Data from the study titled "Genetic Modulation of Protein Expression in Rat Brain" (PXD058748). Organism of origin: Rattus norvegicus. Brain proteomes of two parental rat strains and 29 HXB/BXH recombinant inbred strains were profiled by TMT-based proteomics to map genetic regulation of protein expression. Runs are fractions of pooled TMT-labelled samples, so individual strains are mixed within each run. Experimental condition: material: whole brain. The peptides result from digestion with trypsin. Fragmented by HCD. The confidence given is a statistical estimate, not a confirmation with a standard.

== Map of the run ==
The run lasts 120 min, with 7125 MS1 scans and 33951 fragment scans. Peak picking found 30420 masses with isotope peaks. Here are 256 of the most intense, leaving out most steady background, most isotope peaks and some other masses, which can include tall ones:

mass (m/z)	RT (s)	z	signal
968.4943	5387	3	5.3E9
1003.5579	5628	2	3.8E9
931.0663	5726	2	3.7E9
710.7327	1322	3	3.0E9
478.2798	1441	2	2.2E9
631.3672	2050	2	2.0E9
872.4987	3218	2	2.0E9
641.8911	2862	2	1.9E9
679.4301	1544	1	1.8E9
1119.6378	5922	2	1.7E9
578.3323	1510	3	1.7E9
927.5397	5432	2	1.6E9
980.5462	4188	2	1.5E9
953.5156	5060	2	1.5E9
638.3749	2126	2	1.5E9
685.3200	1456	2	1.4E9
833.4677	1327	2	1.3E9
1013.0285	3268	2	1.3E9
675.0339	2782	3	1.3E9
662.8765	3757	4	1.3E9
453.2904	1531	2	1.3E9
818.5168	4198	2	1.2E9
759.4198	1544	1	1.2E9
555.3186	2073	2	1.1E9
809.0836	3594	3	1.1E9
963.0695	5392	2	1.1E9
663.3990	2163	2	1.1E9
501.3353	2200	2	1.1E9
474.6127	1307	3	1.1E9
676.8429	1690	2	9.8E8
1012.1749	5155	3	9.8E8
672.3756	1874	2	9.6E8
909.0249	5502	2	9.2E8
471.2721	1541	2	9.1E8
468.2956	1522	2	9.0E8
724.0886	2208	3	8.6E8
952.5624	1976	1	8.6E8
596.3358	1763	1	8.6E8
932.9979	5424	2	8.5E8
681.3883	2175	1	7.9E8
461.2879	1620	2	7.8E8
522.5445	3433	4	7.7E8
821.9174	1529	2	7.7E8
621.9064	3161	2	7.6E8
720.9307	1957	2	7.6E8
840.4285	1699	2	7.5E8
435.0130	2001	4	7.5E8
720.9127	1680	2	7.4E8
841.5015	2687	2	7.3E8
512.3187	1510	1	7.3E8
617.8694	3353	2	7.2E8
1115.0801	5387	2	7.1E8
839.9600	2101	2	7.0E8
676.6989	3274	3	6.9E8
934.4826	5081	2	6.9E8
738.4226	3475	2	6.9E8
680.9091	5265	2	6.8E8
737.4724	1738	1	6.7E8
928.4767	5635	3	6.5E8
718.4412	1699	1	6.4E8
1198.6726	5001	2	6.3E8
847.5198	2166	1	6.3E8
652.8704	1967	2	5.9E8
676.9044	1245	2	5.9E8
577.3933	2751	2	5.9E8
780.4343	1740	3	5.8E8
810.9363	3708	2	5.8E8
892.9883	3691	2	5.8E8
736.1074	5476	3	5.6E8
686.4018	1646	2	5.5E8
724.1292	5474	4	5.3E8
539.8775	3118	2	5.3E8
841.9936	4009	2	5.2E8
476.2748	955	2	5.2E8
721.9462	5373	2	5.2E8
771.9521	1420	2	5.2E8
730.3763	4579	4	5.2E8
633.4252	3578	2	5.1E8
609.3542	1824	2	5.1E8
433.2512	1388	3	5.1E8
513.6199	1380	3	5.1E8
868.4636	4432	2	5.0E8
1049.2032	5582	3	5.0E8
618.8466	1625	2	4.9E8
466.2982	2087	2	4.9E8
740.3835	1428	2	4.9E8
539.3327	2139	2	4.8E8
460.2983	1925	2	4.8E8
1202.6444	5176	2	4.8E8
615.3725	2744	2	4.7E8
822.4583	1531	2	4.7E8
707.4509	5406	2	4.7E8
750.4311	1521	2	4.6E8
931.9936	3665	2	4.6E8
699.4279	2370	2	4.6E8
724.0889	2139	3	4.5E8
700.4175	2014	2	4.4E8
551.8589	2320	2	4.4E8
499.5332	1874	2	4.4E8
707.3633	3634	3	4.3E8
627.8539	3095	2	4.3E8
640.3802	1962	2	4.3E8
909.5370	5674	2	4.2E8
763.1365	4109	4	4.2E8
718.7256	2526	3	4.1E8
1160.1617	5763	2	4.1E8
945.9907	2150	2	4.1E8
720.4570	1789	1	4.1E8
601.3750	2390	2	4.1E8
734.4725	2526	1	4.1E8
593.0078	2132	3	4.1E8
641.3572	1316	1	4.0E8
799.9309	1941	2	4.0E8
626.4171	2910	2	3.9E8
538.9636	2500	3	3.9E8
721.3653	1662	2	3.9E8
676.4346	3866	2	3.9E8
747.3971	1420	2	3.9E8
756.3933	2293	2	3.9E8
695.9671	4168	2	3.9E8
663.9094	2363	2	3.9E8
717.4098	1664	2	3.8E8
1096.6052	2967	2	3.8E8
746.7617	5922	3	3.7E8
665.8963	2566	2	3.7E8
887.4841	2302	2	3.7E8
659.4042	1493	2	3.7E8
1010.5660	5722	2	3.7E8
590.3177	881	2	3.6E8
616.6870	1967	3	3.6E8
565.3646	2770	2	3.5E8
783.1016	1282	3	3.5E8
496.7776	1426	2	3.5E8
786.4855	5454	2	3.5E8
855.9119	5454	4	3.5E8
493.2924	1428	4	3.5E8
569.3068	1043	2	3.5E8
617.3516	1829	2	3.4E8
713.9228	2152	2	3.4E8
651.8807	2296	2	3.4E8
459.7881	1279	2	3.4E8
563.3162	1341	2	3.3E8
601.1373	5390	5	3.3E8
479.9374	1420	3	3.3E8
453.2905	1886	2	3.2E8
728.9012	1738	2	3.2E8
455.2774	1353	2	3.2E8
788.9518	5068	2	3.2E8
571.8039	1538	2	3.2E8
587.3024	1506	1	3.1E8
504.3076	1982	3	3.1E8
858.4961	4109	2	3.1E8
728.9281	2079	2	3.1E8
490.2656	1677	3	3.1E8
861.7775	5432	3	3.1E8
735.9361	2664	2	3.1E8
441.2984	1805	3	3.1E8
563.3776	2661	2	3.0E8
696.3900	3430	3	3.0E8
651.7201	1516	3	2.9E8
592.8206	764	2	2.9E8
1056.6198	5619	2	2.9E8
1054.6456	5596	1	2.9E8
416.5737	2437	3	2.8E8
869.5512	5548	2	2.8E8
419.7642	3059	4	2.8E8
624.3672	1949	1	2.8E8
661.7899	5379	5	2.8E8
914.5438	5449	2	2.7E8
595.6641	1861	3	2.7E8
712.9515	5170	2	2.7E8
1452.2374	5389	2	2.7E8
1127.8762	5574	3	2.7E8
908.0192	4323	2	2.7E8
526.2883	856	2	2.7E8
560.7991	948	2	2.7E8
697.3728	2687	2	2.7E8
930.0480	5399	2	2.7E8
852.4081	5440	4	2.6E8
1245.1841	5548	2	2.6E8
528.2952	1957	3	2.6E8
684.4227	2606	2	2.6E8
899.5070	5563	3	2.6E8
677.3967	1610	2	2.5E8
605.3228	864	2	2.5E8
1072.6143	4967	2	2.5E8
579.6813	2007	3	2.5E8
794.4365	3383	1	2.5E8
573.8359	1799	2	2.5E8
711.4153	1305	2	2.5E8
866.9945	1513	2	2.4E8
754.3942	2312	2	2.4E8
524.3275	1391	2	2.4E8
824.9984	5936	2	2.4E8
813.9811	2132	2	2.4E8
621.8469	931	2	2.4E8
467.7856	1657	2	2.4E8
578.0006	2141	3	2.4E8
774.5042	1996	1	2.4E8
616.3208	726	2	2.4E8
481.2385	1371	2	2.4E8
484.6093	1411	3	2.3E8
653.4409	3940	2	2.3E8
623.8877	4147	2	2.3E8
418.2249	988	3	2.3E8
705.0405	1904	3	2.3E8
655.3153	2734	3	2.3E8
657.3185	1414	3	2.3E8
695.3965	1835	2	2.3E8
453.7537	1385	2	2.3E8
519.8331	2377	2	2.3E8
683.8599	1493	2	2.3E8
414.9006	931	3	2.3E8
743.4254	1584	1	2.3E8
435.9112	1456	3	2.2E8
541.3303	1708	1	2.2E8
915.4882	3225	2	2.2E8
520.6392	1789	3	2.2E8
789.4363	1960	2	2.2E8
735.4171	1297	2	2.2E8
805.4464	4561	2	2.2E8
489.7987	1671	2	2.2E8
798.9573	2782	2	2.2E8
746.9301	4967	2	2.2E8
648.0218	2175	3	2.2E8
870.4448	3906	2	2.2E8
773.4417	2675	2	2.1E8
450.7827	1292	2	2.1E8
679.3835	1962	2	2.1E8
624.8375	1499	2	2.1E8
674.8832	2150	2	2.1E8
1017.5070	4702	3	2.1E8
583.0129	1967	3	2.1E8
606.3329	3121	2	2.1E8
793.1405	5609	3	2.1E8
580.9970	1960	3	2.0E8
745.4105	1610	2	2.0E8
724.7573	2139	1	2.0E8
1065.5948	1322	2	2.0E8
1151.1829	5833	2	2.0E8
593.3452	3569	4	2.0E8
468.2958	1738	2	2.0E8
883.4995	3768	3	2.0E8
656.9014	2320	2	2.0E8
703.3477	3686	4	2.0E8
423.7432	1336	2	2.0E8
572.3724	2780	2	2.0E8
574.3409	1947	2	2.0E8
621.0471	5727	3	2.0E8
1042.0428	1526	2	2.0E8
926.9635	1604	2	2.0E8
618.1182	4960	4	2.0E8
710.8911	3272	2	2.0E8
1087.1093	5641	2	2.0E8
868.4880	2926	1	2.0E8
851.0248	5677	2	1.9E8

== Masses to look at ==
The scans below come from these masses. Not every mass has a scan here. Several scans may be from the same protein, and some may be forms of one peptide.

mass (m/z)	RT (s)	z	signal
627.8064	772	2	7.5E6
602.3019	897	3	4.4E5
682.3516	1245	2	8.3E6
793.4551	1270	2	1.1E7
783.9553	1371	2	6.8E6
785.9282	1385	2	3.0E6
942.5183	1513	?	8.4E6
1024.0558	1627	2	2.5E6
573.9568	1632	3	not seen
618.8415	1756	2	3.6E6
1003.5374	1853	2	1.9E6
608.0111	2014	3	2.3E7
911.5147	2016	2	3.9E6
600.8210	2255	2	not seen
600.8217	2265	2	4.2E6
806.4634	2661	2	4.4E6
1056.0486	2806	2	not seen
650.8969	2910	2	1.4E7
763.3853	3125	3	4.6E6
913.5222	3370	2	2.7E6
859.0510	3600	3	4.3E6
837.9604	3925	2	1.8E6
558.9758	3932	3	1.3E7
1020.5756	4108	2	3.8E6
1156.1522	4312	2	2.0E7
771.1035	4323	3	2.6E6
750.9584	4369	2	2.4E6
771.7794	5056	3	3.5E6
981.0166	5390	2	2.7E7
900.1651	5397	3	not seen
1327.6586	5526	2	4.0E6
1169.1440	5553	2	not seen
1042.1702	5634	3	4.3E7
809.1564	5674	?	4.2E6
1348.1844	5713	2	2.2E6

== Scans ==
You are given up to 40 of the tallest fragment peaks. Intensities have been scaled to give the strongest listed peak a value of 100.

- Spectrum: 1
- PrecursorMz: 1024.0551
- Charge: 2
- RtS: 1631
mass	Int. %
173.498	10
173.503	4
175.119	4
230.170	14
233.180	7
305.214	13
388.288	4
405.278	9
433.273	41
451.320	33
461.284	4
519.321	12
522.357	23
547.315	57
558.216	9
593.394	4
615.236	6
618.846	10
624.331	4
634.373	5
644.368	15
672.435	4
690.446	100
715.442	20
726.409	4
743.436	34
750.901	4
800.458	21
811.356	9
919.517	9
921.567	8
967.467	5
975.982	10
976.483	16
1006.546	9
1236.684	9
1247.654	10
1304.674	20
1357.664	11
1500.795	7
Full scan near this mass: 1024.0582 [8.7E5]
Peak identities: y1 451.320; y2 522.357; y3 593.394; y4 690.446; y7 919.517; y8 1006.546; y11 1247.654; y11^2 624.331; y12 1304.674; y14 1500.795; y14^2 750.901; b1 433.273; b2 547.315; b3 644.368; b4 743.436; b5 800.458; b12 1357.664; y4-H2O 672.435; b4-NH3 726.409; a1 405.278; a2 519.321; a4 715.442; whole tag 305.214
Peptide matches:
- (+304.21)-QNPVGPGSSGGDPAAK(+304.21) 99%
Source protein: PRKC apoptosis WT1 regulator protein (Pawr, Q62627)

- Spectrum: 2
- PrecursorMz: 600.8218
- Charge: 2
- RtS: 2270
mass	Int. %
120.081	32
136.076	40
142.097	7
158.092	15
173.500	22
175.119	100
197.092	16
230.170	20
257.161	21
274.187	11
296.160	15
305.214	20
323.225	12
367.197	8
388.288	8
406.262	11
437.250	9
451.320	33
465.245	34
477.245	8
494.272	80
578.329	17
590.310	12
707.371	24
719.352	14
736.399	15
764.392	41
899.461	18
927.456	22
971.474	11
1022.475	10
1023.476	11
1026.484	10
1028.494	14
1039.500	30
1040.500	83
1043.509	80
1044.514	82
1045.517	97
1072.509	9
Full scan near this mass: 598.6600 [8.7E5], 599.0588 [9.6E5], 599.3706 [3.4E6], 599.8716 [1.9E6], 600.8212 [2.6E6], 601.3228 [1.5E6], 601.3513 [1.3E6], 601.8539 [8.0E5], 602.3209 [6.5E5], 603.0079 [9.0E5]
Peak identities: y1 175.119; y2 274.187; y3 437.250; y4 494.272; y6 736.399; b1 465.245; b2 578.329; b3 707.371; b4 764.392; b5 927.456; y1-NH3 158.092; y2-NH3 257.161; y4-NH3 477.245; a5 899.461; imm(Y) 136.076; whole tag 305.214
Peptide matches:
- (+304.21)-C(+57.02)LEGYVR 99%
Source protein: Multiple epidermal growth factor-like domains protein 9 (Megf9, A6J807)

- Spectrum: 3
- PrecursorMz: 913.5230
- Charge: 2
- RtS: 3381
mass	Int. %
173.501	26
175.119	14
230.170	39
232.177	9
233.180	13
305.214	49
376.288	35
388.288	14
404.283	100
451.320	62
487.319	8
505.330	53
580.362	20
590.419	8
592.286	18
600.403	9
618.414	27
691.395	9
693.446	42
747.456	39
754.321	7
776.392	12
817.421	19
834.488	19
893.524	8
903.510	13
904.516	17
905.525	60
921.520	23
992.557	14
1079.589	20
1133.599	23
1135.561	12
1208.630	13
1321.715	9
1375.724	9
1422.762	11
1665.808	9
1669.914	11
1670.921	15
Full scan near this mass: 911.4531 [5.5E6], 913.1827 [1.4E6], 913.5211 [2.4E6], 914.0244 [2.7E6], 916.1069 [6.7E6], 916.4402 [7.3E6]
Peak identities: y1 451.320; y2 580.362; y3 693.446; y5 905.525; y6 992.557; y7 1079.589; y8 1208.630; y9 1321.715; y10 1422.762; b1 404.283; b2 505.330; b3 618.414; b4 747.456; b5 834.488; b6 921.520; b8 1133.599; b10 1375.724; b2-H2O 487.319; b3-H2O 600.403; b6-H2O 903.510; a1 376.288; a3 590.419; a6 893.524; precursor-H2O^2 904.516; whole tag 305.214
Peptide matches:
- (+304.21)-VTIESSPDLEK(+304.21) 99%
Source protein: Microtubule-associated protein 7 (Map7, A0ABK0L9L9)

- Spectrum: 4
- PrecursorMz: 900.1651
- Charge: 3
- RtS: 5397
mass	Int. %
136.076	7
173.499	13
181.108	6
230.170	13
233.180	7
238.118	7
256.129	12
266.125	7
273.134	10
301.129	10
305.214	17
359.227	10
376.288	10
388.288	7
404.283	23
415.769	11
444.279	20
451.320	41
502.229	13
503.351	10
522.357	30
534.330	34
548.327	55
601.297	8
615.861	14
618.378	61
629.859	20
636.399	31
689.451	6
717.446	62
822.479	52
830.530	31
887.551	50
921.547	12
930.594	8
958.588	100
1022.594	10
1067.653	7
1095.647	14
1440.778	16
Peak identities: y1 451.320; y2 522.357; y3 636.399; y4 822.479; y5 921.547; y6 1022.594; y10 1440.778; b1 404.283; b2 503.351; b3 618.378; b4 717.446; b5 830.530; b6 887.551; b7 958.588; b8 1095.647; b8^2 548.327; b9^2 629.859; a1 376.288; a4 689.451; a7 930.594; a8 1067.653; internal-PGT-H2O 238.118; internal-PGT 256.129; internal-GAH 266.125; internal-HY-CO 273.134; internal-HY 301.129; imm(Y) 136.076; whole tag 305.214
Peptide matches:
- (+304.21)-VVDVIGAHYPGTYTVWNAK(+304.21) 99%
Source protein: Galactocerebrosidase (Galc, G3V6H1)

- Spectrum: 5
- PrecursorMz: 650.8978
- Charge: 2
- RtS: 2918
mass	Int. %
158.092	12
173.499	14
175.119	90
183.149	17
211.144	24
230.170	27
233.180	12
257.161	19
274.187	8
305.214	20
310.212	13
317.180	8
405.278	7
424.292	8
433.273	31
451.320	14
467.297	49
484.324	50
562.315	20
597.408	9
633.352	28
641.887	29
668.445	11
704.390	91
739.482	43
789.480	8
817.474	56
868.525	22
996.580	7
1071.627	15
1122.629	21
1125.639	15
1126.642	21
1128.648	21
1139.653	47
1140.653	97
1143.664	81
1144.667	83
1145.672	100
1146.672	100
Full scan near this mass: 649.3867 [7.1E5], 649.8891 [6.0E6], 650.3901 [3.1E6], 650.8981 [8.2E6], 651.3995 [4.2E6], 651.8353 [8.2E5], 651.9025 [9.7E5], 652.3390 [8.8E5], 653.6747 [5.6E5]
Peak identities: y1 175.119; y2 274.187; y4 484.324; y5 597.408; y6 668.445; y7 739.482; y8 868.525; b1 433.273; b2 562.315; b3 633.352; b4 704.390; b5 817.474; y1-NH3 158.092; y2-NH3 257.161; y4-NH3 467.297; a1 405.278; a5 789.480; internal-IP-CO 183.149; internal-IP 211.144; internal-PLV 310.212; whole tag 305.214
Peptide matches:
- (+304.21)-QEAAIPLVR 99%
Source protein: Ras GTPase-activating protein 3 (Rasa3, Q9QYJ2)

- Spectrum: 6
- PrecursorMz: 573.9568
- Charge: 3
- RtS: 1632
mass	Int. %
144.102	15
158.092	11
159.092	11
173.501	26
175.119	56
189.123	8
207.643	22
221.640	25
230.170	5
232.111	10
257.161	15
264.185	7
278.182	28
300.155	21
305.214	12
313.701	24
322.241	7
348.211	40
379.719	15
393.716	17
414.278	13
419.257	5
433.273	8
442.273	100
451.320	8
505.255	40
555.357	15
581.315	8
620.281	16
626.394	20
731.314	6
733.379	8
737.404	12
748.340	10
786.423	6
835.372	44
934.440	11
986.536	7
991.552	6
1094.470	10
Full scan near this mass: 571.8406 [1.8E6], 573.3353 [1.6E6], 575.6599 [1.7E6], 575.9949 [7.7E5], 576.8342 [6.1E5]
Peak identities: y1 175.119; y4 505.255; y5 620.281; y6 748.340; y7 835.372; y8 934.440; y9 1094.470; b1 442.273; b1^2 221.640; b2 555.357; b2^2 278.182; b3 626.394; b3^2 313.701; b4 786.423; b4^2 393.716; y1-NH3 158.092; y6-NH3 731.314; a1 414.278; whole tag 305.214
Peptide matches:
- (+304.21)-HLAC(+57.02)VSQDGC(+57.02)LR 99%
Source protein: DM1 locus, WD repeat containing (Dmwd, F1M3D2)

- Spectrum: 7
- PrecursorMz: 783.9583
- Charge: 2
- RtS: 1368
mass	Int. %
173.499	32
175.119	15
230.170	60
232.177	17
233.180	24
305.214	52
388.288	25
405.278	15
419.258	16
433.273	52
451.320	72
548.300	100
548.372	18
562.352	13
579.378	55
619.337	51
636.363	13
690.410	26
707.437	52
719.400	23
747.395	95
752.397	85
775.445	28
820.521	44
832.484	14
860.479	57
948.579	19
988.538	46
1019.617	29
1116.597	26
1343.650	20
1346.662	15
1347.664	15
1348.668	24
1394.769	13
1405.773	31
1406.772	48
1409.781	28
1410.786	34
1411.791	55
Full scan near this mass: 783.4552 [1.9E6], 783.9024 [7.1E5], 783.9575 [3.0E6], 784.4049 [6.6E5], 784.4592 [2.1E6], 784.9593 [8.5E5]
Peak identities: y1 451.320; y2 579.378; y3 707.437; y4 820.521; y5 948.579; y6 1019.617; b1 433.273; b2 548.300; b3 619.337; b4 747.395; b5 860.479; b6 988.538; b7 1116.597; y2-NH3 562.352; y3-NH3 690.410; a1 405.278; a4 719.400; a5 832.484; precursor-NH3^2 775.445; whole tag 305.214
Peptide matches:
- (+304.21)-QDAQLQQK(+304.21) 99%
Source protein: Golgin B1 (Golgb1, G3V6A8)

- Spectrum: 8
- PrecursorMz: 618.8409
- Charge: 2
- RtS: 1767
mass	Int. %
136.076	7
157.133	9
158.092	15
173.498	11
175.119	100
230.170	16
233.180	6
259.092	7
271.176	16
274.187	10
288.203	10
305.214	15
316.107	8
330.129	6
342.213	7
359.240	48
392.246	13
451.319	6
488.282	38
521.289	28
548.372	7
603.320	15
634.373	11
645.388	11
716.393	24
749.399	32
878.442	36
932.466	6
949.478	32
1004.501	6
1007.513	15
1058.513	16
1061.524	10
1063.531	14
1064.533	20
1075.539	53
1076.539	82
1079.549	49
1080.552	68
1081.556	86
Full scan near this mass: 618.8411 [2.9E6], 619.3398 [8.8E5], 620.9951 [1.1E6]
Peak identities: y1 175.119; y2 288.203; y3 359.240; y4 488.282; y6 716.393; b1 392.246; b2 521.289; b4 749.399; b5 878.442; b6 949.478; y1-NH3 158.092; y2-NH3 271.176; y3-NH3 342.213; internal-EE 259.092; internal-EEA 330.129; whole tag 305.214
Peptide matches:
- (+304.21)-SEVEEAIR 99%
Source protein: Angiotensin-converting enzyme 2 (Ace2, Q5EGZ1)

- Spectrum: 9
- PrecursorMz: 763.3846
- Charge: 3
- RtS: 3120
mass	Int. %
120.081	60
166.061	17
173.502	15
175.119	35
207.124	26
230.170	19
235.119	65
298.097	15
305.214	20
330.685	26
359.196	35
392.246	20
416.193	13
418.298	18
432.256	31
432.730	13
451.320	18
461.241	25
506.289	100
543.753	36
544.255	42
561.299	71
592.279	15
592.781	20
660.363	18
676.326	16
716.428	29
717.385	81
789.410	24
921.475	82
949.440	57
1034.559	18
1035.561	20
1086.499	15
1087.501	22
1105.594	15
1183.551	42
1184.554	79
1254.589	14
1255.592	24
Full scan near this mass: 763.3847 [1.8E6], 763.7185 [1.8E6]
Peak identities: y1 175.119; y4 432.256; y5 561.299; y6 676.326; y7 789.410; y8 949.440; y9 1086.499; y9^2 543.753; y10 1183.551; y10^2 592.279; y11 1254.589; b1 392.246; b2 506.289; b4 660.363; b5 717.385; b7 921.475; b8 1034.559; b9 1105.594; internal-PH-CO 207.124; internal-PH 235.119; internal-HC(+57.02) 298.097; internal-PGGFG 416.193; imm(F) 120.081; whole tag 305.214; y9^2 iso1 544.255; y10^2 iso1 592.781; b8 iso1 1035.561
Peptide matches:
- (+304.21)-SNPGGFGIAPHC(+57.02)LDEGTVR 99%
Source protein: Centromere protein V (Cenpv, D4A9A3)

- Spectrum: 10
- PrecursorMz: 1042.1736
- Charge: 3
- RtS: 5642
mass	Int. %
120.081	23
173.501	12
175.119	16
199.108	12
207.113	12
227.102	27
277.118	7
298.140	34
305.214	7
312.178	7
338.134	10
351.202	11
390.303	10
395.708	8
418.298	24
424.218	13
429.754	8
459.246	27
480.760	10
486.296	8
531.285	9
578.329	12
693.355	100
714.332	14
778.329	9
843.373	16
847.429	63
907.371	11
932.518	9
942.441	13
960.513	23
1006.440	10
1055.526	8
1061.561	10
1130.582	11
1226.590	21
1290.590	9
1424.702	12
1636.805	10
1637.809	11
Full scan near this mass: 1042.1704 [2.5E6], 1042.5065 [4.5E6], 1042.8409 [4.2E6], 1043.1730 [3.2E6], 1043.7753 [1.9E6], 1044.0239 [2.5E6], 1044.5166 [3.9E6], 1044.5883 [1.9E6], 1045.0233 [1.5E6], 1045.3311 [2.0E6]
Peak identities: y1 175.119; y2 312.178; y3 459.246; y6 778.329; y7 907.371; y8 1006.440; y11 1290.590; b1 418.298; b2 578.329; b3 693.355; b5 847.429; b6 960.513; b7 1061.561; b10 1424.702; y6-CH4SO 714.332; y7-CH4SO 843.373; y8-CH4SO 942.441; y9-CH4SO 1055.526; y11-CH4SO 1226.590; y15-CH4SO 1636.805; b8-H2O 1130.582; a1 390.303; a6 932.518; internal-EP-CO 199.108; internal-EP 227.102; internal-FE 277.118; internal-PEA 298.140; imm(F) 120.081; whole tag 305.214; y15-CH4SO iso1 1637.809
Peptide matches:
- (+304.21)-IC(+57.02)DPGLTSFEPEALGNLVEGM(+15.99)DFHR 99%
Source protein: Calcium/calmodulin-dependent protein kinase type II subunit beta (Camk2b, P08413)

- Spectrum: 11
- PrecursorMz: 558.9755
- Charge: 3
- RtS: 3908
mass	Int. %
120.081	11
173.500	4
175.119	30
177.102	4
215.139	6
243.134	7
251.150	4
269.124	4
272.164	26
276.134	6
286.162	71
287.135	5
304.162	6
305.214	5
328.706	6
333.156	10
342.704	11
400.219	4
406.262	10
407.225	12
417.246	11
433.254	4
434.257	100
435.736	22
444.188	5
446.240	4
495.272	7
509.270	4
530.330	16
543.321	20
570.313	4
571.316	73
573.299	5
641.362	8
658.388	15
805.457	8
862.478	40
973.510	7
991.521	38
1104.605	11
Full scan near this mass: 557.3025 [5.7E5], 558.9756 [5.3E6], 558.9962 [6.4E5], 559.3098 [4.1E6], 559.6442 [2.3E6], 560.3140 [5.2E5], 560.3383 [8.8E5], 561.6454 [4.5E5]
Peak identities: y1 175.119; y2 304.162; y3 417.246; y4 530.330; y5 658.388; y6 805.457; y7 862.478; y8 991.521; y9 1104.605; b1 434.257; b2 571.316; b2^2 286.162; b3^2 342.704; b4^2 407.225; b5^2 435.736; b6^2 509.270; b7^2 573.299; y2-NH3 287.135; y3-NH3 400.219; y5-NH3 641.362; y8-H2O 973.510; a1 406.262; a2 543.321; internal-LE-CO 215.139; internal-LE 243.134; internal-HL 251.150; internal-FQ 276.134; internal-GFQ 333.156; internal-GFQL 446.240; imm(F) 120.081; whole tag 305.214
Peptide matches:
- (+304.21)-EHLEGFQLLER 99%
Source protein: Tyrosine 3-monooxygenase (Th, P04177)

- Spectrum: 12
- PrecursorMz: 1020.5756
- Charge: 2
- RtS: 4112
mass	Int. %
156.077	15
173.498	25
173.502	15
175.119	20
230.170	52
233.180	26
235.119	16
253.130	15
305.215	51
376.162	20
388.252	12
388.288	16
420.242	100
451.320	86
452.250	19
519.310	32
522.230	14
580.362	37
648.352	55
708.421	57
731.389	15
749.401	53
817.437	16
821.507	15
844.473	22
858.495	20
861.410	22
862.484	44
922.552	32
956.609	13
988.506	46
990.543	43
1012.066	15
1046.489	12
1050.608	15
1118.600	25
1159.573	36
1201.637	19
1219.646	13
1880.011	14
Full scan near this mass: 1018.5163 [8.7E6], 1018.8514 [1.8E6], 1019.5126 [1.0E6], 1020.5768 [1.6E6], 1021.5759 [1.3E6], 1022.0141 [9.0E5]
Peak identities: y1 451.320; y2 580.362; y3 708.421; y4 821.507; y5 922.552; y6 1050.608; b1 420.242; b2 519.310; b3 648.352; b4 749.401; b5 862.484; b6 990.543; b7 1118.600; b8 1219.646; b4-H2O 731.389; b5-H2O 844.473; b8-H2O 1201.637; precursor-NH3^2 1012.066; whole tag 305.215
Peptide matches:
- (+304.21)-DVETLQQTIQEK(+304.21) 99%
Source protein: Golgin B1 (Golgb1, G3V6A8)

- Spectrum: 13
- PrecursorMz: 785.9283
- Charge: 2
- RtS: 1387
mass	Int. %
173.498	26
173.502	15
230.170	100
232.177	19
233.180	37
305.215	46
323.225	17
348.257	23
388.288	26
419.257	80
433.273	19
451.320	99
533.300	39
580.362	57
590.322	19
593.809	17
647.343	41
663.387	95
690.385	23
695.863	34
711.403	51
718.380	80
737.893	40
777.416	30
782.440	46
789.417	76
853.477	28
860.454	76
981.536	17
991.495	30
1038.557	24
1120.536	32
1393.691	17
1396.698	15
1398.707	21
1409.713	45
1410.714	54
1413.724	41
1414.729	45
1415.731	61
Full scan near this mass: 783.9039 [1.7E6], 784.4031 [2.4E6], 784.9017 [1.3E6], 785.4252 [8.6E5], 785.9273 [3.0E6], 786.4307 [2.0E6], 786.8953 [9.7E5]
Peak identities: y1 451.320; y2 580.362; y3 711.403; y4 782.440; y5 853.477; y7 981.536; y8 1038.557; b1 419.257; b2 533.300; b3 590.322; b4 647.343; b5 718.380; b6 789.417; b7 860.454; b8 991.495; b9 1120.536; a5 690.385; precursor-NH3^2 777.416; whole tag 305.215
Peptide matches:
- (+304.21)-NNGGAAAMEK(+304.21) 99%
Source protein: Phosphoserine aminotransferase (Psat1, A0A0G2KAC0)

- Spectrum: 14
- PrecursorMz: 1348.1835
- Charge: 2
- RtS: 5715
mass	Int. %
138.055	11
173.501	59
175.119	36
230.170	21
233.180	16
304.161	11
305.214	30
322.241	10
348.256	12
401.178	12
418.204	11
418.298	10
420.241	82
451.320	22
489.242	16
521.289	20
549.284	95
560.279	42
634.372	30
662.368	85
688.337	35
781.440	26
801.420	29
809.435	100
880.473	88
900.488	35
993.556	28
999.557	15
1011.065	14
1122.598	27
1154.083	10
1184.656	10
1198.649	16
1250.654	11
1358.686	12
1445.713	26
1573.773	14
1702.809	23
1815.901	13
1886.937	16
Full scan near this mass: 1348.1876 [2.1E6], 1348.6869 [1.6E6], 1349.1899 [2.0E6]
Peak identities: y1 175.119; y2 304.161; y3 418.204; y4 489.242; y5 560.279; y6 688.337; y7 801.420; y8 900.488; y9 999.557; y11 1198.649; y12 1358.686; y13 1445.713; y14 1573.773; y15 1702.809; y16 1815.901; y17 1886.937; b1 420.241; b2 549.284; b3 662.368; b4 809.435; b5 880.473; b6 993.556; b7 1122.598; b8 1250.654; y3-NH3 401.178; a2 521.289; a3 634.372; a4 781.440; whole tag 305.214
Peptide matches:
- (+304.21)-DELFALEQSC(+57.02)AQVVLQAANER 99%
Source protein: Fascin (Fscn1, P85845)

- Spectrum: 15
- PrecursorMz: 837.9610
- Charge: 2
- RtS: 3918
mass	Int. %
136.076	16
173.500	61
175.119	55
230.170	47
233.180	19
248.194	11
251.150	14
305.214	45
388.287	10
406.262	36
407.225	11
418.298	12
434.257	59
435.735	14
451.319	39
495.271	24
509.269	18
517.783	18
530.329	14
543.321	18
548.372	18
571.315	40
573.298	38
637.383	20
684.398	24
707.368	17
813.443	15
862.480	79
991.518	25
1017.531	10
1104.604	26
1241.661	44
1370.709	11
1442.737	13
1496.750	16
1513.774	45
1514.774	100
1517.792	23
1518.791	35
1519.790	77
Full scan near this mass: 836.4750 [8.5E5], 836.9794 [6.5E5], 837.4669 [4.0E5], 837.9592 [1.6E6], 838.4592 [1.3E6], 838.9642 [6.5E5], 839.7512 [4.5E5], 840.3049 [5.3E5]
Same neutral mass as scan 11, in a different charge state and at about the same time. The peaks in common include that scan's b5^2, b6^2, b7^2, y1, y4, y7, y8 and y9.
Peak identities: y1 175.119; y4 530.329; y7 862.480; y8 991.518; y9 1104.604; y10 1241.661; b1 434.257; b2 571.315; b3 684.398; b4 813.443; b5^2 435.735; b6 1017.531; b6^2 509.269; b7^2 573.298; a1 406.262; a2 543.321; internal-HL 251.150; whole tag 305.214
Peptide matches:
- (+304.21)-EHLEGFQLLER 99%
Source protein: Tyrosine 3-monooxygenase (Th, P04177)

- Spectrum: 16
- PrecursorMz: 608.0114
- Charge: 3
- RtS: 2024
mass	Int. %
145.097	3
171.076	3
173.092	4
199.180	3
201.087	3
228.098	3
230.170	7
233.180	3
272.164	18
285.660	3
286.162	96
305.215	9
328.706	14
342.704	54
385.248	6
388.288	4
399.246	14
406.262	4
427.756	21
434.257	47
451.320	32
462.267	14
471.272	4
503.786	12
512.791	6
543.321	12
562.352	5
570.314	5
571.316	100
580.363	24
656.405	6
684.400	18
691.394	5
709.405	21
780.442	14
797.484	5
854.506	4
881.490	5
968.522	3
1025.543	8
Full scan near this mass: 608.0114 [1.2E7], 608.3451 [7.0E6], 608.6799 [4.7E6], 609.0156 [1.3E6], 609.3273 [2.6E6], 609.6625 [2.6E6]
Peak identities: y1 451.320; y2 580.363; y3 709.405; y4 780.442; y5 881.490; y6 968.522; y7 1025.543; b1 434.257; b2 571.316; b2^2 286.162; b3 684.400; b3^2 342.704; b4 797.484; b4^2 399.246; b5 854.506; b5^2 427.756; b6^2 471.272; y2-H2O 562.352; y3-H2O 691.394; b6-H2O^2 462.267; b7-H2O^2 512.791; a1 406.262; a2 543.321; a3 656.405; internal-TA-CO 145.097; internal-TA 173.092; internal-AE 201.087; whole tag 305.215
Peptide matches:
- (+304.21)-EHLLGSTAEEK(+304.21) 99%
Source protein: Eukaryotic translation elongation factor 1 epsilon 1 (Eef1e1, A0A8I6A4G8)

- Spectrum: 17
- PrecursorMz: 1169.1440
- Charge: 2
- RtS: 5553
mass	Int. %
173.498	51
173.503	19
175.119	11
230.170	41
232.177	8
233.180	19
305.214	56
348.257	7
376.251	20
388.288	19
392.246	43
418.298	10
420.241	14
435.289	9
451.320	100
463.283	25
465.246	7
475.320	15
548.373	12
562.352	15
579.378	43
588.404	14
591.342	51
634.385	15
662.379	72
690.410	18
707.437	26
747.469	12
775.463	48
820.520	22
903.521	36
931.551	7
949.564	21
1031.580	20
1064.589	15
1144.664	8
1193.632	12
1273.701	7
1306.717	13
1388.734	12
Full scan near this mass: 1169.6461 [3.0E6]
Peak identities: y1 451.320; y2 579.378; y3 707.437; y4 820.520; y5 949.564; y6 1064.589; y7 1193.632; y8 1306.717; b1 392.246; b2 463.283; b3 591.342; b4 662.379; b5 775.463; b6 903.521; b7 1031.580; b8 1144.664; b9 1273.701; b10 1388.734; y2-NH3 562.352; y3-NH3 690.410; y5-H2O 931.551; a2 435.289; a4 634.385; a5 747.469; whole tag 305.214
Peptide matches:
- (+304.21)-SAQALQQLEDELQQK(+304.21) 99%
Source protein: Golgin B1 (Golgb1, G3V6A8)

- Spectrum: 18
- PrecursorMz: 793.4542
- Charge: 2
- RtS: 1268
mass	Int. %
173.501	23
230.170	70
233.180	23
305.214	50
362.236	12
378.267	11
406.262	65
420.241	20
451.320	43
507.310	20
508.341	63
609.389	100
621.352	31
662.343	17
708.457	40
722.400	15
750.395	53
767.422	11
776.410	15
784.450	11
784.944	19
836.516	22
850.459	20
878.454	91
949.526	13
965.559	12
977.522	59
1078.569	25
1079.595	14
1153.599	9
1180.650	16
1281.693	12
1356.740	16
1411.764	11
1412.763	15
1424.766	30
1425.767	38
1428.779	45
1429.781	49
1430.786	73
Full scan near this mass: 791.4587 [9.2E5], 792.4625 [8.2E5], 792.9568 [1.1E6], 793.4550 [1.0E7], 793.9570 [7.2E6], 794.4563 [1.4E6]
Peak identities: y1 451.320; y2 508.341; y3 609.389; y4 708.457; y5 836.516; y6 965.559; y7 1079.595; y8 1180.650; b1 406.262; b2 507.310; b3 621.352; b4 750.395; b5 878.454; b6 977.522; b7 1078.569; a1 378.267; a4 722.400; a5 850.459; a6 949.526; precursor-H2O^2 784.450; precursor-NH3^2 784.944; whole tag 305.214
Peptide matches:
- (+304.21)-TTNEQVTGK(+304.21) 99%
Source protein: Palmitoyltransferase ZDHHC5 (Zdhhc5, Q2THW7)

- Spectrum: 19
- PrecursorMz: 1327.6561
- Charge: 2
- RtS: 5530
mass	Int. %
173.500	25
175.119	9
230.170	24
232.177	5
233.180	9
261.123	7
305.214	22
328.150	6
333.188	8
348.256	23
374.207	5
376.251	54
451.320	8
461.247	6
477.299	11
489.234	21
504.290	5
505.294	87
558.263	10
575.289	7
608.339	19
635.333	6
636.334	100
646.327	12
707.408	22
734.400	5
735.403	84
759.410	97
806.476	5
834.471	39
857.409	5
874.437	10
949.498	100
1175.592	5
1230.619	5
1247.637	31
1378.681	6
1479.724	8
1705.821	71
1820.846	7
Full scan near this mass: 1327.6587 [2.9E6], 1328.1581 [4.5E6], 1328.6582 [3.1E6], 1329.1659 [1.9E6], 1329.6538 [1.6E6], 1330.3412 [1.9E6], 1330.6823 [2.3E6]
Peak identities: y1 175.119; y3 333.188; y4 461.247; y5 575.289; y6 646.327; y7 759.410; y8 874.437; y11 1247.637; y12 1378.681; y13 1479.724; y15 1705.821; y16 1820.846; b1 376.251; b2 505.294; b3 636.334; b4 735.403; b5 834.471; b6 949.498; b8 1175.592; y5-NH3 558.263; y8-NH3 857.409; y11-NH3 1230.619; a1 348.256; a2 477.299; a3 608.339; a4 707.408; a5 806.476; internal-PY 261.123; internal-PET 328.150; internal-PYL 374.207; internal-PYLD 489.234; whole tag 305.214
Peptide matches:
- (+304.21)-AEMVVDPETMPYLDIANQTGR 99%
Source protein: Negative regulator of ubiquitin-like proteins 1 (Nub1, A0ABK0LZ87)

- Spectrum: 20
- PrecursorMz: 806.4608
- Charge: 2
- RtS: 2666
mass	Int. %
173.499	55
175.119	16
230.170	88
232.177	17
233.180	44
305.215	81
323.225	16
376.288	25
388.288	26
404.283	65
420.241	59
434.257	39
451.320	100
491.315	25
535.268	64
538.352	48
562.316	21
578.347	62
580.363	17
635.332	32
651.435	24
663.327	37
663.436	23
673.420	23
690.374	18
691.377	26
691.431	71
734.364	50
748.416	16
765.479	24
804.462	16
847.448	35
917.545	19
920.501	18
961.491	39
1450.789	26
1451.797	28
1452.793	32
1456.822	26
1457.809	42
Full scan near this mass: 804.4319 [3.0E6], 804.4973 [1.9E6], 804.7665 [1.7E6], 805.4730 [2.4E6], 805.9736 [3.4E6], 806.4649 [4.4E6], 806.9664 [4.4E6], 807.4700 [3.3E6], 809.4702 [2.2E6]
Peak identities: y1 451.320; y2 538.352; y3 651.435; y4 765.479; b1 420.241; b2 535.268; b3 663.327; b4 734.364; b5 847.448; b6 961.491; a3 635.332; whole tag 305.215
Peptide matches:
- (+304.21)-DDQALNLSK(+304.21) 99%
Source protein: Trafficking regulator of GLUT4 1 (Trarg1, Q2MHH0)

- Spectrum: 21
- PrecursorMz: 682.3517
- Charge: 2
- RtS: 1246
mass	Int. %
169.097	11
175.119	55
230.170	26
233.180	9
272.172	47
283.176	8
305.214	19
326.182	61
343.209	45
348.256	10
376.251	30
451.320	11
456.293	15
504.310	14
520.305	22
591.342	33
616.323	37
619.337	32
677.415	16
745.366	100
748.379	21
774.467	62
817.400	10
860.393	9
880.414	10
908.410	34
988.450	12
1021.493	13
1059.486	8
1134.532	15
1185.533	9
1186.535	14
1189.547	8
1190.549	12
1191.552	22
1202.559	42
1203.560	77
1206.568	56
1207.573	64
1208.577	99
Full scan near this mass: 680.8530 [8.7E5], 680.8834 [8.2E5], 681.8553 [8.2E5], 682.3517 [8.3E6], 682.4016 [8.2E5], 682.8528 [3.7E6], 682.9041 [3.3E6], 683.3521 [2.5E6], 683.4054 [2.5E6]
Peak identities: y1 175.119; y3 343.209; y4 456.293; y5 616.323; y6 745.366; y7 860.393; y8 988.450; b1 376.251; b2 504.310; b3 619.337; b4 748.379; b5 908.410; b6 1021.493; y3-NH3 326.182; a1 348.256; a3 591.342; a5 880.414; internal-PA 169.097; whole tag 305.214
Peptide matches:
- (+304.21)-AQDEC(+57.02)LPAR 99%
Source protein: Histidine-rich glycoprotein (Hrgl1, A6JS41)

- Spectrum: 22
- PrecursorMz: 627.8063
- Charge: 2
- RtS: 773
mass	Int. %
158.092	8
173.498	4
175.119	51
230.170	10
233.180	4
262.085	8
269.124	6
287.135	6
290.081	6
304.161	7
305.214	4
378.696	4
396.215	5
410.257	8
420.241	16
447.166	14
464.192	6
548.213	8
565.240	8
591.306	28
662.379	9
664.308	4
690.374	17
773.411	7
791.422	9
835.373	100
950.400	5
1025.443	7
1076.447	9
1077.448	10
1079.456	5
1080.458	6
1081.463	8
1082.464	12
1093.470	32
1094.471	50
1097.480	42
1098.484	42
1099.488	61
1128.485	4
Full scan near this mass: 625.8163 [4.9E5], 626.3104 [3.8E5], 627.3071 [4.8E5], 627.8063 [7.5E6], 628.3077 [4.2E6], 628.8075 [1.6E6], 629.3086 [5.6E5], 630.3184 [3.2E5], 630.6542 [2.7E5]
Peak identities: y1 175.119; y2 304.161; y3 464.192; y4 565.240; y5 664.308; y7 835.373; b1 420.241; b3 591.306; b4 690.374; b5 791.422; y1-NH3 158.092; y2-NH3 287.135; y3-NH3 447.166; y4-NH3 548.213; b5-H2O 773.411; a4 662.379; internal-TC(+57.02) 262.085; internal-C(+57.02)E 290.081; whole tag 305.214
Peptide matches:
- (+304.21)-DGNVTC(+57.02)ER 99%
Source protein: Fascin (Fscn1, P85845)

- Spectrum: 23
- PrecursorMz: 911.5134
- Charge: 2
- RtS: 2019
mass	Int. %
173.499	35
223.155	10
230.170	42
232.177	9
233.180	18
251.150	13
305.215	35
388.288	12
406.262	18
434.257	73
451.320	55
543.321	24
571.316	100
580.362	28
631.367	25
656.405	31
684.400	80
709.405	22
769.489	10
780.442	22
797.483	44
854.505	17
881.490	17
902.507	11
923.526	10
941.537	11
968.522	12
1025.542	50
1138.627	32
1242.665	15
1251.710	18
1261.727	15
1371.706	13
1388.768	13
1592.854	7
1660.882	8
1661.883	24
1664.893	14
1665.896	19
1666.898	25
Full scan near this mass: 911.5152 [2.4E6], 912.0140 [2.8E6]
Same neutral mass as scan 16, at another charge and at about the same time. Recurring here: scan 16's b5, y1, y2, y3, y4, y5, y6 and y7.
Peak identities: y1 451.320; y2 580.362; y3 709.405; y4 780.442; y5 881.490; y6 968.522; y7 1025.542; y8 1138.627; y9 1251.710; y10 1388.768; b1 434.257; b2 571.316; b3 684.400; b4 797.483; b5 854.505; b6 941.537; b9 1242.665; b10 1371.706; b6-H2O 923.526; a1 406.262; a2 543.321; a3 656.405; a4 769.489; precursor-H2O^2 902.507; internal-HL-CO 223.155; internal-HL 251.150; whole tag 305.215
Peptide matches:
- (+304.21)-EHLLGSTAEEK(+304.21) 99%
Source protein: Eukaryotic translation elongation factor 1 epsilon 1 (Eef1e1, A0A8I6A4G8)

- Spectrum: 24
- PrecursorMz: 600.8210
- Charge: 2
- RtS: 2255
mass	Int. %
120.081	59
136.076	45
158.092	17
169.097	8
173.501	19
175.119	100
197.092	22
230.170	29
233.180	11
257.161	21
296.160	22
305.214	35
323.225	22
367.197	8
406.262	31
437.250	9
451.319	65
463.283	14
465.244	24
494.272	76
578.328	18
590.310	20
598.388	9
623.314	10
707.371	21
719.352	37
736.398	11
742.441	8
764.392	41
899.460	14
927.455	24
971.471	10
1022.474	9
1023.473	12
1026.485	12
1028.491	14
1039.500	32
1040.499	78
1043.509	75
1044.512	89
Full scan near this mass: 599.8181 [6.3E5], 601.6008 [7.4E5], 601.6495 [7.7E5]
Same precursor as scan 2 and at about the same time. Recurring here: scan 2's b2, b3, b4, b5, y1, y3, y4 and y6.
Peak identities: y1 175.119; y3 437.250; y4 494.272; y5 623.314; y6 736.398; b1 465.244; b2 578.328; b3 707.371; b4 764.392; b5 927.455; y1-NH3 158.092; y2-NH3 257.161; a5 899.460; imm(Y) 136.076; whole tag 305.214
Peptide matches:
- (+304.21)-C(+57.02)LEGYVR 99%
Source protein: Multiple epidermal growth factor-like domains protein 9 (Megf9, A6J807)

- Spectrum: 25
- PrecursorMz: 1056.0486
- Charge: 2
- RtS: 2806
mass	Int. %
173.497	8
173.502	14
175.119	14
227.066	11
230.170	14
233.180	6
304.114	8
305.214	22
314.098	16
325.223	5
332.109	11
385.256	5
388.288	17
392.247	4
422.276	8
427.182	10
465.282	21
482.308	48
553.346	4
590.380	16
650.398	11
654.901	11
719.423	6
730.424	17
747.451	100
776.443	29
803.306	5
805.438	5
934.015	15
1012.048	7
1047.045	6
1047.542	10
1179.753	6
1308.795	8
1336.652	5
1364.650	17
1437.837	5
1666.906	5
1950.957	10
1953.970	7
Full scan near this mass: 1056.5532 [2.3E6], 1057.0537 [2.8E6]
Peak identities: y1 175.119; y3 385.256; y4 482.308; y5 553.346; y6 650.398; y7 747.451; y8 1179.753; y8^2 590.380; y9 1308.795; y9^2 654.901; y10 1437.837; y10^2 719.423; y11^2 776.443; y12 1666.906; y14^2 934.015; b3 332.109; b7 803.306; b9 1364.650; y4-NH3 465.282; y7-NH3 730.424; b2-H2O 227.066; b3-H2O 314.098; b4-H2O 427.182; a3 304.114; a9 1336.652; precursor-H2O^2 1047.045; precursor-NH3^2 1047.542; internal-NEEK(+304.21) 805.438; whole tag 305.214
Peptide matches:
- (+42.01)-SDSLDNEEK(+304.21)PPAPPLR 99%
Source protein: Serine/threonine-protein kinase PAK 3 (Pak3, Q62829)

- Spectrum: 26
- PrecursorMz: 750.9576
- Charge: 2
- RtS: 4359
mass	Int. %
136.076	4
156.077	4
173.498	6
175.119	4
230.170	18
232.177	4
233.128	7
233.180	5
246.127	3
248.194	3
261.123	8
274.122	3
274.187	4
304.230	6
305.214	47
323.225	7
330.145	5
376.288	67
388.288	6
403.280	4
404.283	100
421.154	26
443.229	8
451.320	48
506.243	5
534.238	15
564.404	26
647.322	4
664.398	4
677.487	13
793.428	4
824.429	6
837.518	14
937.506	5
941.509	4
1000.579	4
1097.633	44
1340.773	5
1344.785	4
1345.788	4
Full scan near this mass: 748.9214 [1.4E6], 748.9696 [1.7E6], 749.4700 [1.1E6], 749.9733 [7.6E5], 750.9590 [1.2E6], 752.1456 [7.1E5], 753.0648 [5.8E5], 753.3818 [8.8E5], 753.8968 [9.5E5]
Peak identities: y1 451.320; y2 564.404; y3 677.487; y4 837.518; y5 1000.579; y6 1097.633; b1 404.283; b3 664.398; b4 824.429; b5 937.506; a1 376.288; internal-PY-CO 233.128; internal-C(+57.02)I-CO 246.127; internal-PY 261.123; internal-C(+57.02)I 274.122; internal-PYC(+57.02) 421.154; internal-PYC(+57.02)I 534.238; internal-PYC(+57.02)II 647.322; imm(Y) 136.076; whole tag 305.214
Peptide matches:
- (+304.21)-VPYC(+57.02)IIK(+304.21) 99%
Source protein: Large ribosomal subunit protein eL8 (Rpl7a, P62425)

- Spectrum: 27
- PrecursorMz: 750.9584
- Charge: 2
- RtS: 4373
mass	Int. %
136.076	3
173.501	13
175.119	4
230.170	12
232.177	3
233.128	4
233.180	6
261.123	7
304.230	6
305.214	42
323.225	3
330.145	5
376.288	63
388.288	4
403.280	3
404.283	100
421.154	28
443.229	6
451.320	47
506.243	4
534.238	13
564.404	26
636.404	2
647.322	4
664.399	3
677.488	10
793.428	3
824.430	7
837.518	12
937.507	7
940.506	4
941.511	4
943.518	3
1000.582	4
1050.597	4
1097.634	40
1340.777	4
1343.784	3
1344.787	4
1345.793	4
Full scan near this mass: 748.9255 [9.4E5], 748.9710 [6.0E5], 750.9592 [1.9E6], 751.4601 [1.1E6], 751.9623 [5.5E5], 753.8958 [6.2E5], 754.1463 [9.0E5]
The same precursor as scan 26 and at about the same time. Recurring here: scan 26's b4, b5, y1, y2, y3, y4, y5 and y6.
Peak identities: y1 451.320; y2 564.404; y3 677.488; y4 837.518; y5 1000.582; y6 1097.634; b1 404.283; b3 664.399; b4 824.430; b5 937.507; b6 1050.597; a1 376.288; a3 636.404; internal-PY-CO 233.128; internal-PY 261.123; internal-PYC(+57.02) 421.154; internal-PYC(+57.02)I 534.238; internal-PYC(+57.02)II 647.322; imm(Y) 136.076; whole tag 305.214
Peptide matches:
- (+304.21)-VPYC(+57.02)IIK(+304.21) 99%
Source protein: Large ribosomal subunit protein eL8 (Rpl7a, P62425)

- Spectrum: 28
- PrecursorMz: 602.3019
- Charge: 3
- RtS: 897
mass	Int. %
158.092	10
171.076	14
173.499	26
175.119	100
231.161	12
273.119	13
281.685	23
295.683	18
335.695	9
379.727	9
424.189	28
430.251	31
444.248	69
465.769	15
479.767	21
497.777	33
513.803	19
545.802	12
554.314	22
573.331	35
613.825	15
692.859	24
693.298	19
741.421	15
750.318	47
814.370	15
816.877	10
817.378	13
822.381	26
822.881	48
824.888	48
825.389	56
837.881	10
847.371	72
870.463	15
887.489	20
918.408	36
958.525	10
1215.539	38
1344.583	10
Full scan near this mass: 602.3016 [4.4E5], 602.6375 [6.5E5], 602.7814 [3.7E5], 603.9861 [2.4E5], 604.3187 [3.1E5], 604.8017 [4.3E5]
Peak identities: y1 175.119; y7 693.298; y8 750.318; y9 847.371; y9^2 424.189; y10 918.408; y13 1215.539; y14 1344.583; b1^2 231.161; b2^2 295.683; b4^2 379.727; b5 887.489; b5^2 444.248; b6 958.525; b6^2 479.767; b10^2 613.825; b12^2 692.859; y1-NH3 158.092; y2-NH3 273.119; b2-NH3 573.331; b3-NH3^2 335.695; b4-NH3 741.421; b5-NH3 870.463
Peptide matches:
- (+304.21)-REPAEAPGGGTGMDR 99%
Source protein: Scaffold attachment factor B1 (Safb, O88453)

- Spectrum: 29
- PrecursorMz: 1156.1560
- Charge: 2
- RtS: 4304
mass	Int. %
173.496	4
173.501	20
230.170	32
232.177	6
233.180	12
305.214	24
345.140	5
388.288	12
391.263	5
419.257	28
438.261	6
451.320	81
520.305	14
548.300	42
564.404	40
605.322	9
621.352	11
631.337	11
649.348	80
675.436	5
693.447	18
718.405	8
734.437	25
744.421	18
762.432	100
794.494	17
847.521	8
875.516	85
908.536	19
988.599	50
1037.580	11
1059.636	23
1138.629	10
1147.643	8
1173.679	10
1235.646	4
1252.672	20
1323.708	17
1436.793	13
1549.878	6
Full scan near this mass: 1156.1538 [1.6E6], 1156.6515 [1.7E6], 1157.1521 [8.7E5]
Peak identities: y1 451.320; y2 564.404; y3 693.447; y4 794.494; y5 908.536; y6 1037.580; y7 1138.629; y8 1252.672; y9 1323.708; y10 1436.793; y11 1549.878; b1 419.257; b2 548.300; b3 649.348; b4 762.432; b5 875.516; b6 988.599; b7 1059.636; b8 1173.679; y3-H2O 675.436; y8-NH3 1235.646; b3-H2O 631.337; b4-H2O 744.421; a1 391.263; a2 520.305; a3 621.352; a4 734.437; a5 847.521; precursor-NH3^2 1147.643; internal-NTE 345.140; whole tag 305.214
Peptide matches:
- (+304.21)-NETIILANTENTELK(+304.21) 99%
Source protein: Twinfilin-1 (Twf1, Q5RJR2)

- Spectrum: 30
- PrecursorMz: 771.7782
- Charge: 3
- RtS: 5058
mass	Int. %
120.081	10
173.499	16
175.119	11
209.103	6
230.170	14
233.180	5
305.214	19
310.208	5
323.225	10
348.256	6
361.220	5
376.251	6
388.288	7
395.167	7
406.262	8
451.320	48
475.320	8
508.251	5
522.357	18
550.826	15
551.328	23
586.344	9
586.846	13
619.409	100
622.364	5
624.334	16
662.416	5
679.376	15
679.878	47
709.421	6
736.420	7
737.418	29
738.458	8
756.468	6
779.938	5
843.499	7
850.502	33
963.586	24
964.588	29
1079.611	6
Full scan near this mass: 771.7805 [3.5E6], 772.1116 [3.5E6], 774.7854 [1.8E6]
Peak identities: y1 451.320; y2 522.357; y3 619.409; y3^2 310.208; y4 756.468; y5 843.499; b1 406.262; b3 624.334; b4 737.418; b5 850.502; b6 963.586; b7^2 550.826; b8^2 586.344; b10^2 679.376; y4-H2O 738.458; a4 709.421; internal-HA 209.103; internal-HAAD 395.167; whole tag 305.214; b6 iso1 964.588
Peptide matches:
- (+304.21)-TMSLILHAADISHPAK(+304.21) 99%
Source protein: Phosphodiesterase (Pde1a, A0A8I5Y792)

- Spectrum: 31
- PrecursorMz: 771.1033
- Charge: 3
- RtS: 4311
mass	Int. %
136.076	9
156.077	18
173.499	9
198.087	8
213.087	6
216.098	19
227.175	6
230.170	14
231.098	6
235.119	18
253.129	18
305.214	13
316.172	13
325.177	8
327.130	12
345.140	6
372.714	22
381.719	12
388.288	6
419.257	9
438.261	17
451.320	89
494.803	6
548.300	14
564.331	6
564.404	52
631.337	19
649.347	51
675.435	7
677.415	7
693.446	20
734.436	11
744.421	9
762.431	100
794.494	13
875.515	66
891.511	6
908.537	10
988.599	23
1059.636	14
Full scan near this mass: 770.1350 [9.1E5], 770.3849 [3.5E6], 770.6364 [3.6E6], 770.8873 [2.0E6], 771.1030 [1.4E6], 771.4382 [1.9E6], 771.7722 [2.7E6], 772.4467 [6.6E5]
Same neutral mass as scan 29, in a different charge state and at about the same time. Recurring here: scan 29's b5, b6, b7, y1, y2, y3, y4 and y5.
Peak identities: y1 451.320; y2 564.404; y3 693.446; y4 794.494; y5 908.537; b1 419.257; b2 548.300; b3 649.347; b4 762.431; b5 875.515; b6 988.599; b7 1059.636; y3-H2O 675.435; y5-NH3 891.511; b3-H2O 631.337; b4-H2O 744.421; a4 734.436; internal-NT-H2O 198.087; internal-ET-H2O 213.087; internal-NT 216.098; internal-II 227.175; internal-ET 231.098; internal-NTE-H2O 327.130; internal-NTE 345.140; whole tag 305.214
Peptide matches:
- (+304.21)-NETIILANTENTELK(+304.21) 99%
Source protein: Twinfilin-1 (Twf1, Q5RJR2)

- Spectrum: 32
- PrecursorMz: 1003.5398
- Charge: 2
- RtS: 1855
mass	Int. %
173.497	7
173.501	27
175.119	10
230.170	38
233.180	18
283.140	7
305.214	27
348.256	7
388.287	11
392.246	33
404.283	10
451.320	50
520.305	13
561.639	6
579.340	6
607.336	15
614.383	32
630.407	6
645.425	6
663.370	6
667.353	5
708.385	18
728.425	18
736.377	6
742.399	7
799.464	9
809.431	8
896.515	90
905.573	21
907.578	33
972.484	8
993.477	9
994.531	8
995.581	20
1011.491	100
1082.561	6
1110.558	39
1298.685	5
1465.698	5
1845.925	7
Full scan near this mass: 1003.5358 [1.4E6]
Peak identities: y1 451.320; y2 614.383; y3 728.425; y4 799.464; y5 896.515; y6 995.581; y9 1298.685; b1 392.246; b2 520.305; b3 607.336; b4 708.385; b5 809.431; b7 1011.491; b8 1110.558; b7-H2O 993.477; a3 579.340; a8 1082.561; precursor-H2O^2 994.531; internal-PAN 283.140; whole tag 305.214
Peptide matches:
- (+304.21)-SQSTTSDVPANYK(+304.21) 99%
Source protein: TBC domain-containing protein (Tbc1d22b, A6JJV3)

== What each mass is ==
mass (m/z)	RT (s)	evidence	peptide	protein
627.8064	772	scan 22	(+304.21)-DGNVTC(+57.02)ER	Fscn1
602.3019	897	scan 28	(+304.21)-REPAEAPGGGTGMDR	Safb
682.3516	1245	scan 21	(+304.21)-AQDEC(+57.02)LPAR	Hrgl1
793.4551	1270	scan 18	(+304.21)-TTNEQVTGK(+304.21)	Zdhhc5
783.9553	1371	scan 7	(+304.21)-QDAQLQQK(+304.21)	Golgb1
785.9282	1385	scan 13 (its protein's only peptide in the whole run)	(+304.21)-NNGGAAAMEK(+304.21)	Psat1 (rests on one peptide)
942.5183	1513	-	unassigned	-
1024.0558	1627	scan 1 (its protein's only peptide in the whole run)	(+304.21)-QNPVGPGSSGGDPAAK(+304.21)	Pawr (rests on one peptide)
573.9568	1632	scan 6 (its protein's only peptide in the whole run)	(+304.21)-HLAC(+57.02)VSQDGC(+57.02)LR	Dmwd (rests on one peptide)
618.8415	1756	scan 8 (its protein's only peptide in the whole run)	(+304.21)-SEVEEAIR	Ace2 (rests on one peptide)
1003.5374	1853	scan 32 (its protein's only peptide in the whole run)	(+304.21)-SQSTTSDVPANYK(+304.21)	Tbc1d22b (rests on one peptide)
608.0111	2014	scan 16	(+304.21)-EHLLGSTAEEK(+304.21)	Eef1e1
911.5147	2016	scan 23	(+304.21)-EHLLGSTAEEK(+304.21)	Eef1e1
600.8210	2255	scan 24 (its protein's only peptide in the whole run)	(+304.21)-C(+57.02)LEGYVR	Megf9 (rests on one peptide)
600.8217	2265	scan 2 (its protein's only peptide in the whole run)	(+304.21)-C(+57.02)LEGYVR	Megf9 (rests on one peptide)
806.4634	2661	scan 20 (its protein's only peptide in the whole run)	(+304.21)-DDQALNLSK(+304.21)	Trarg1 (rests on one peptide)
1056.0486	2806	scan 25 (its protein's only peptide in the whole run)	(+42.01)-SDSLDNEEK(+304.21)PPAPPLR	Pak3 (rests on one peptide)
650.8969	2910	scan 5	(+304.21)-QEAAIPLVR	Rasa3
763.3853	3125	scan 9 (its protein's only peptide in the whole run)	(+304.21)-SNPGGFGIAPHC(+57.02)LDEGTVR	Cenpv (rests on one peptide)
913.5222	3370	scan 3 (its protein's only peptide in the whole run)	(+304.21)-VTIESSPDLEK(+304.21)	Map7 (rests on one peptide)
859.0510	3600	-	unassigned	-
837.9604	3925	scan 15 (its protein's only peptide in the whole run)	(+304.21)-EHLEGFQLLER	Th (rests on one peptide)
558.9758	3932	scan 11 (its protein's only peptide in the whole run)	(+304.21)-EHLEGFQLLER	Th (rests on one peptide)
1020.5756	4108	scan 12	(+304.21)-DVETLQQTIQEK(+304.21)	Golgb1
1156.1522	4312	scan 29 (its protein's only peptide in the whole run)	(+304.21)-NETIILANTENTELK(+304.21)	Twf1 (rests on one peptide)
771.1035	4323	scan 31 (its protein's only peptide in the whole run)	(+304.21)-NETIILANTENTELK(+304.21)	Twf1 (rests on one peptide)
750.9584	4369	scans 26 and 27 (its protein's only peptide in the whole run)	(+304.21)-VPYC(+57.02)IIK(+304.21)	Rpl7a (rests on one peptide)
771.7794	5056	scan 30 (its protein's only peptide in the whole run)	(+304.21)-TMSLILHAADISHPAK(+304.21)	Pde1a (rests on one peptide)
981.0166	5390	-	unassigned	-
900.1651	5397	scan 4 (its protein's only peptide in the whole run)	(+304.21)-VVDVIGAHYPGTYTVWNAK(+304.21)	Galc (rests on one peptide)
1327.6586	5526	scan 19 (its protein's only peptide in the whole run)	(+304.21)-AEMVVDPETMPYLDIANQTGR	Nub1 (rests on one peptide)
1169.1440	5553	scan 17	(+304.21)-SAQALQQLEDELQQK(+304.21)	Golgb1
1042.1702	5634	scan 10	(+304.21)-IC(+57.02)DPGLTSFEPEALGNLVEGM(+15.99)DFHR	Camk2b
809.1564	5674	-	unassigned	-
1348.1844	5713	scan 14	(+304.21)-DELFALEQSC(+57.02)AQVVLQAANER	Fscn1

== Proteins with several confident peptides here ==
- Scans 7, 12 and 17: 3 peptides of Golgin B1 (Golgb1, G3V6A8). These scans cover residues 70-77, 415-429 and 880-891 of its 3228 residues.
- Scans 14 and 22: 2 peptides of Fascin (Fscn1, P85845). These scans cover residues 75-82 and 251-271 of its 493 residues.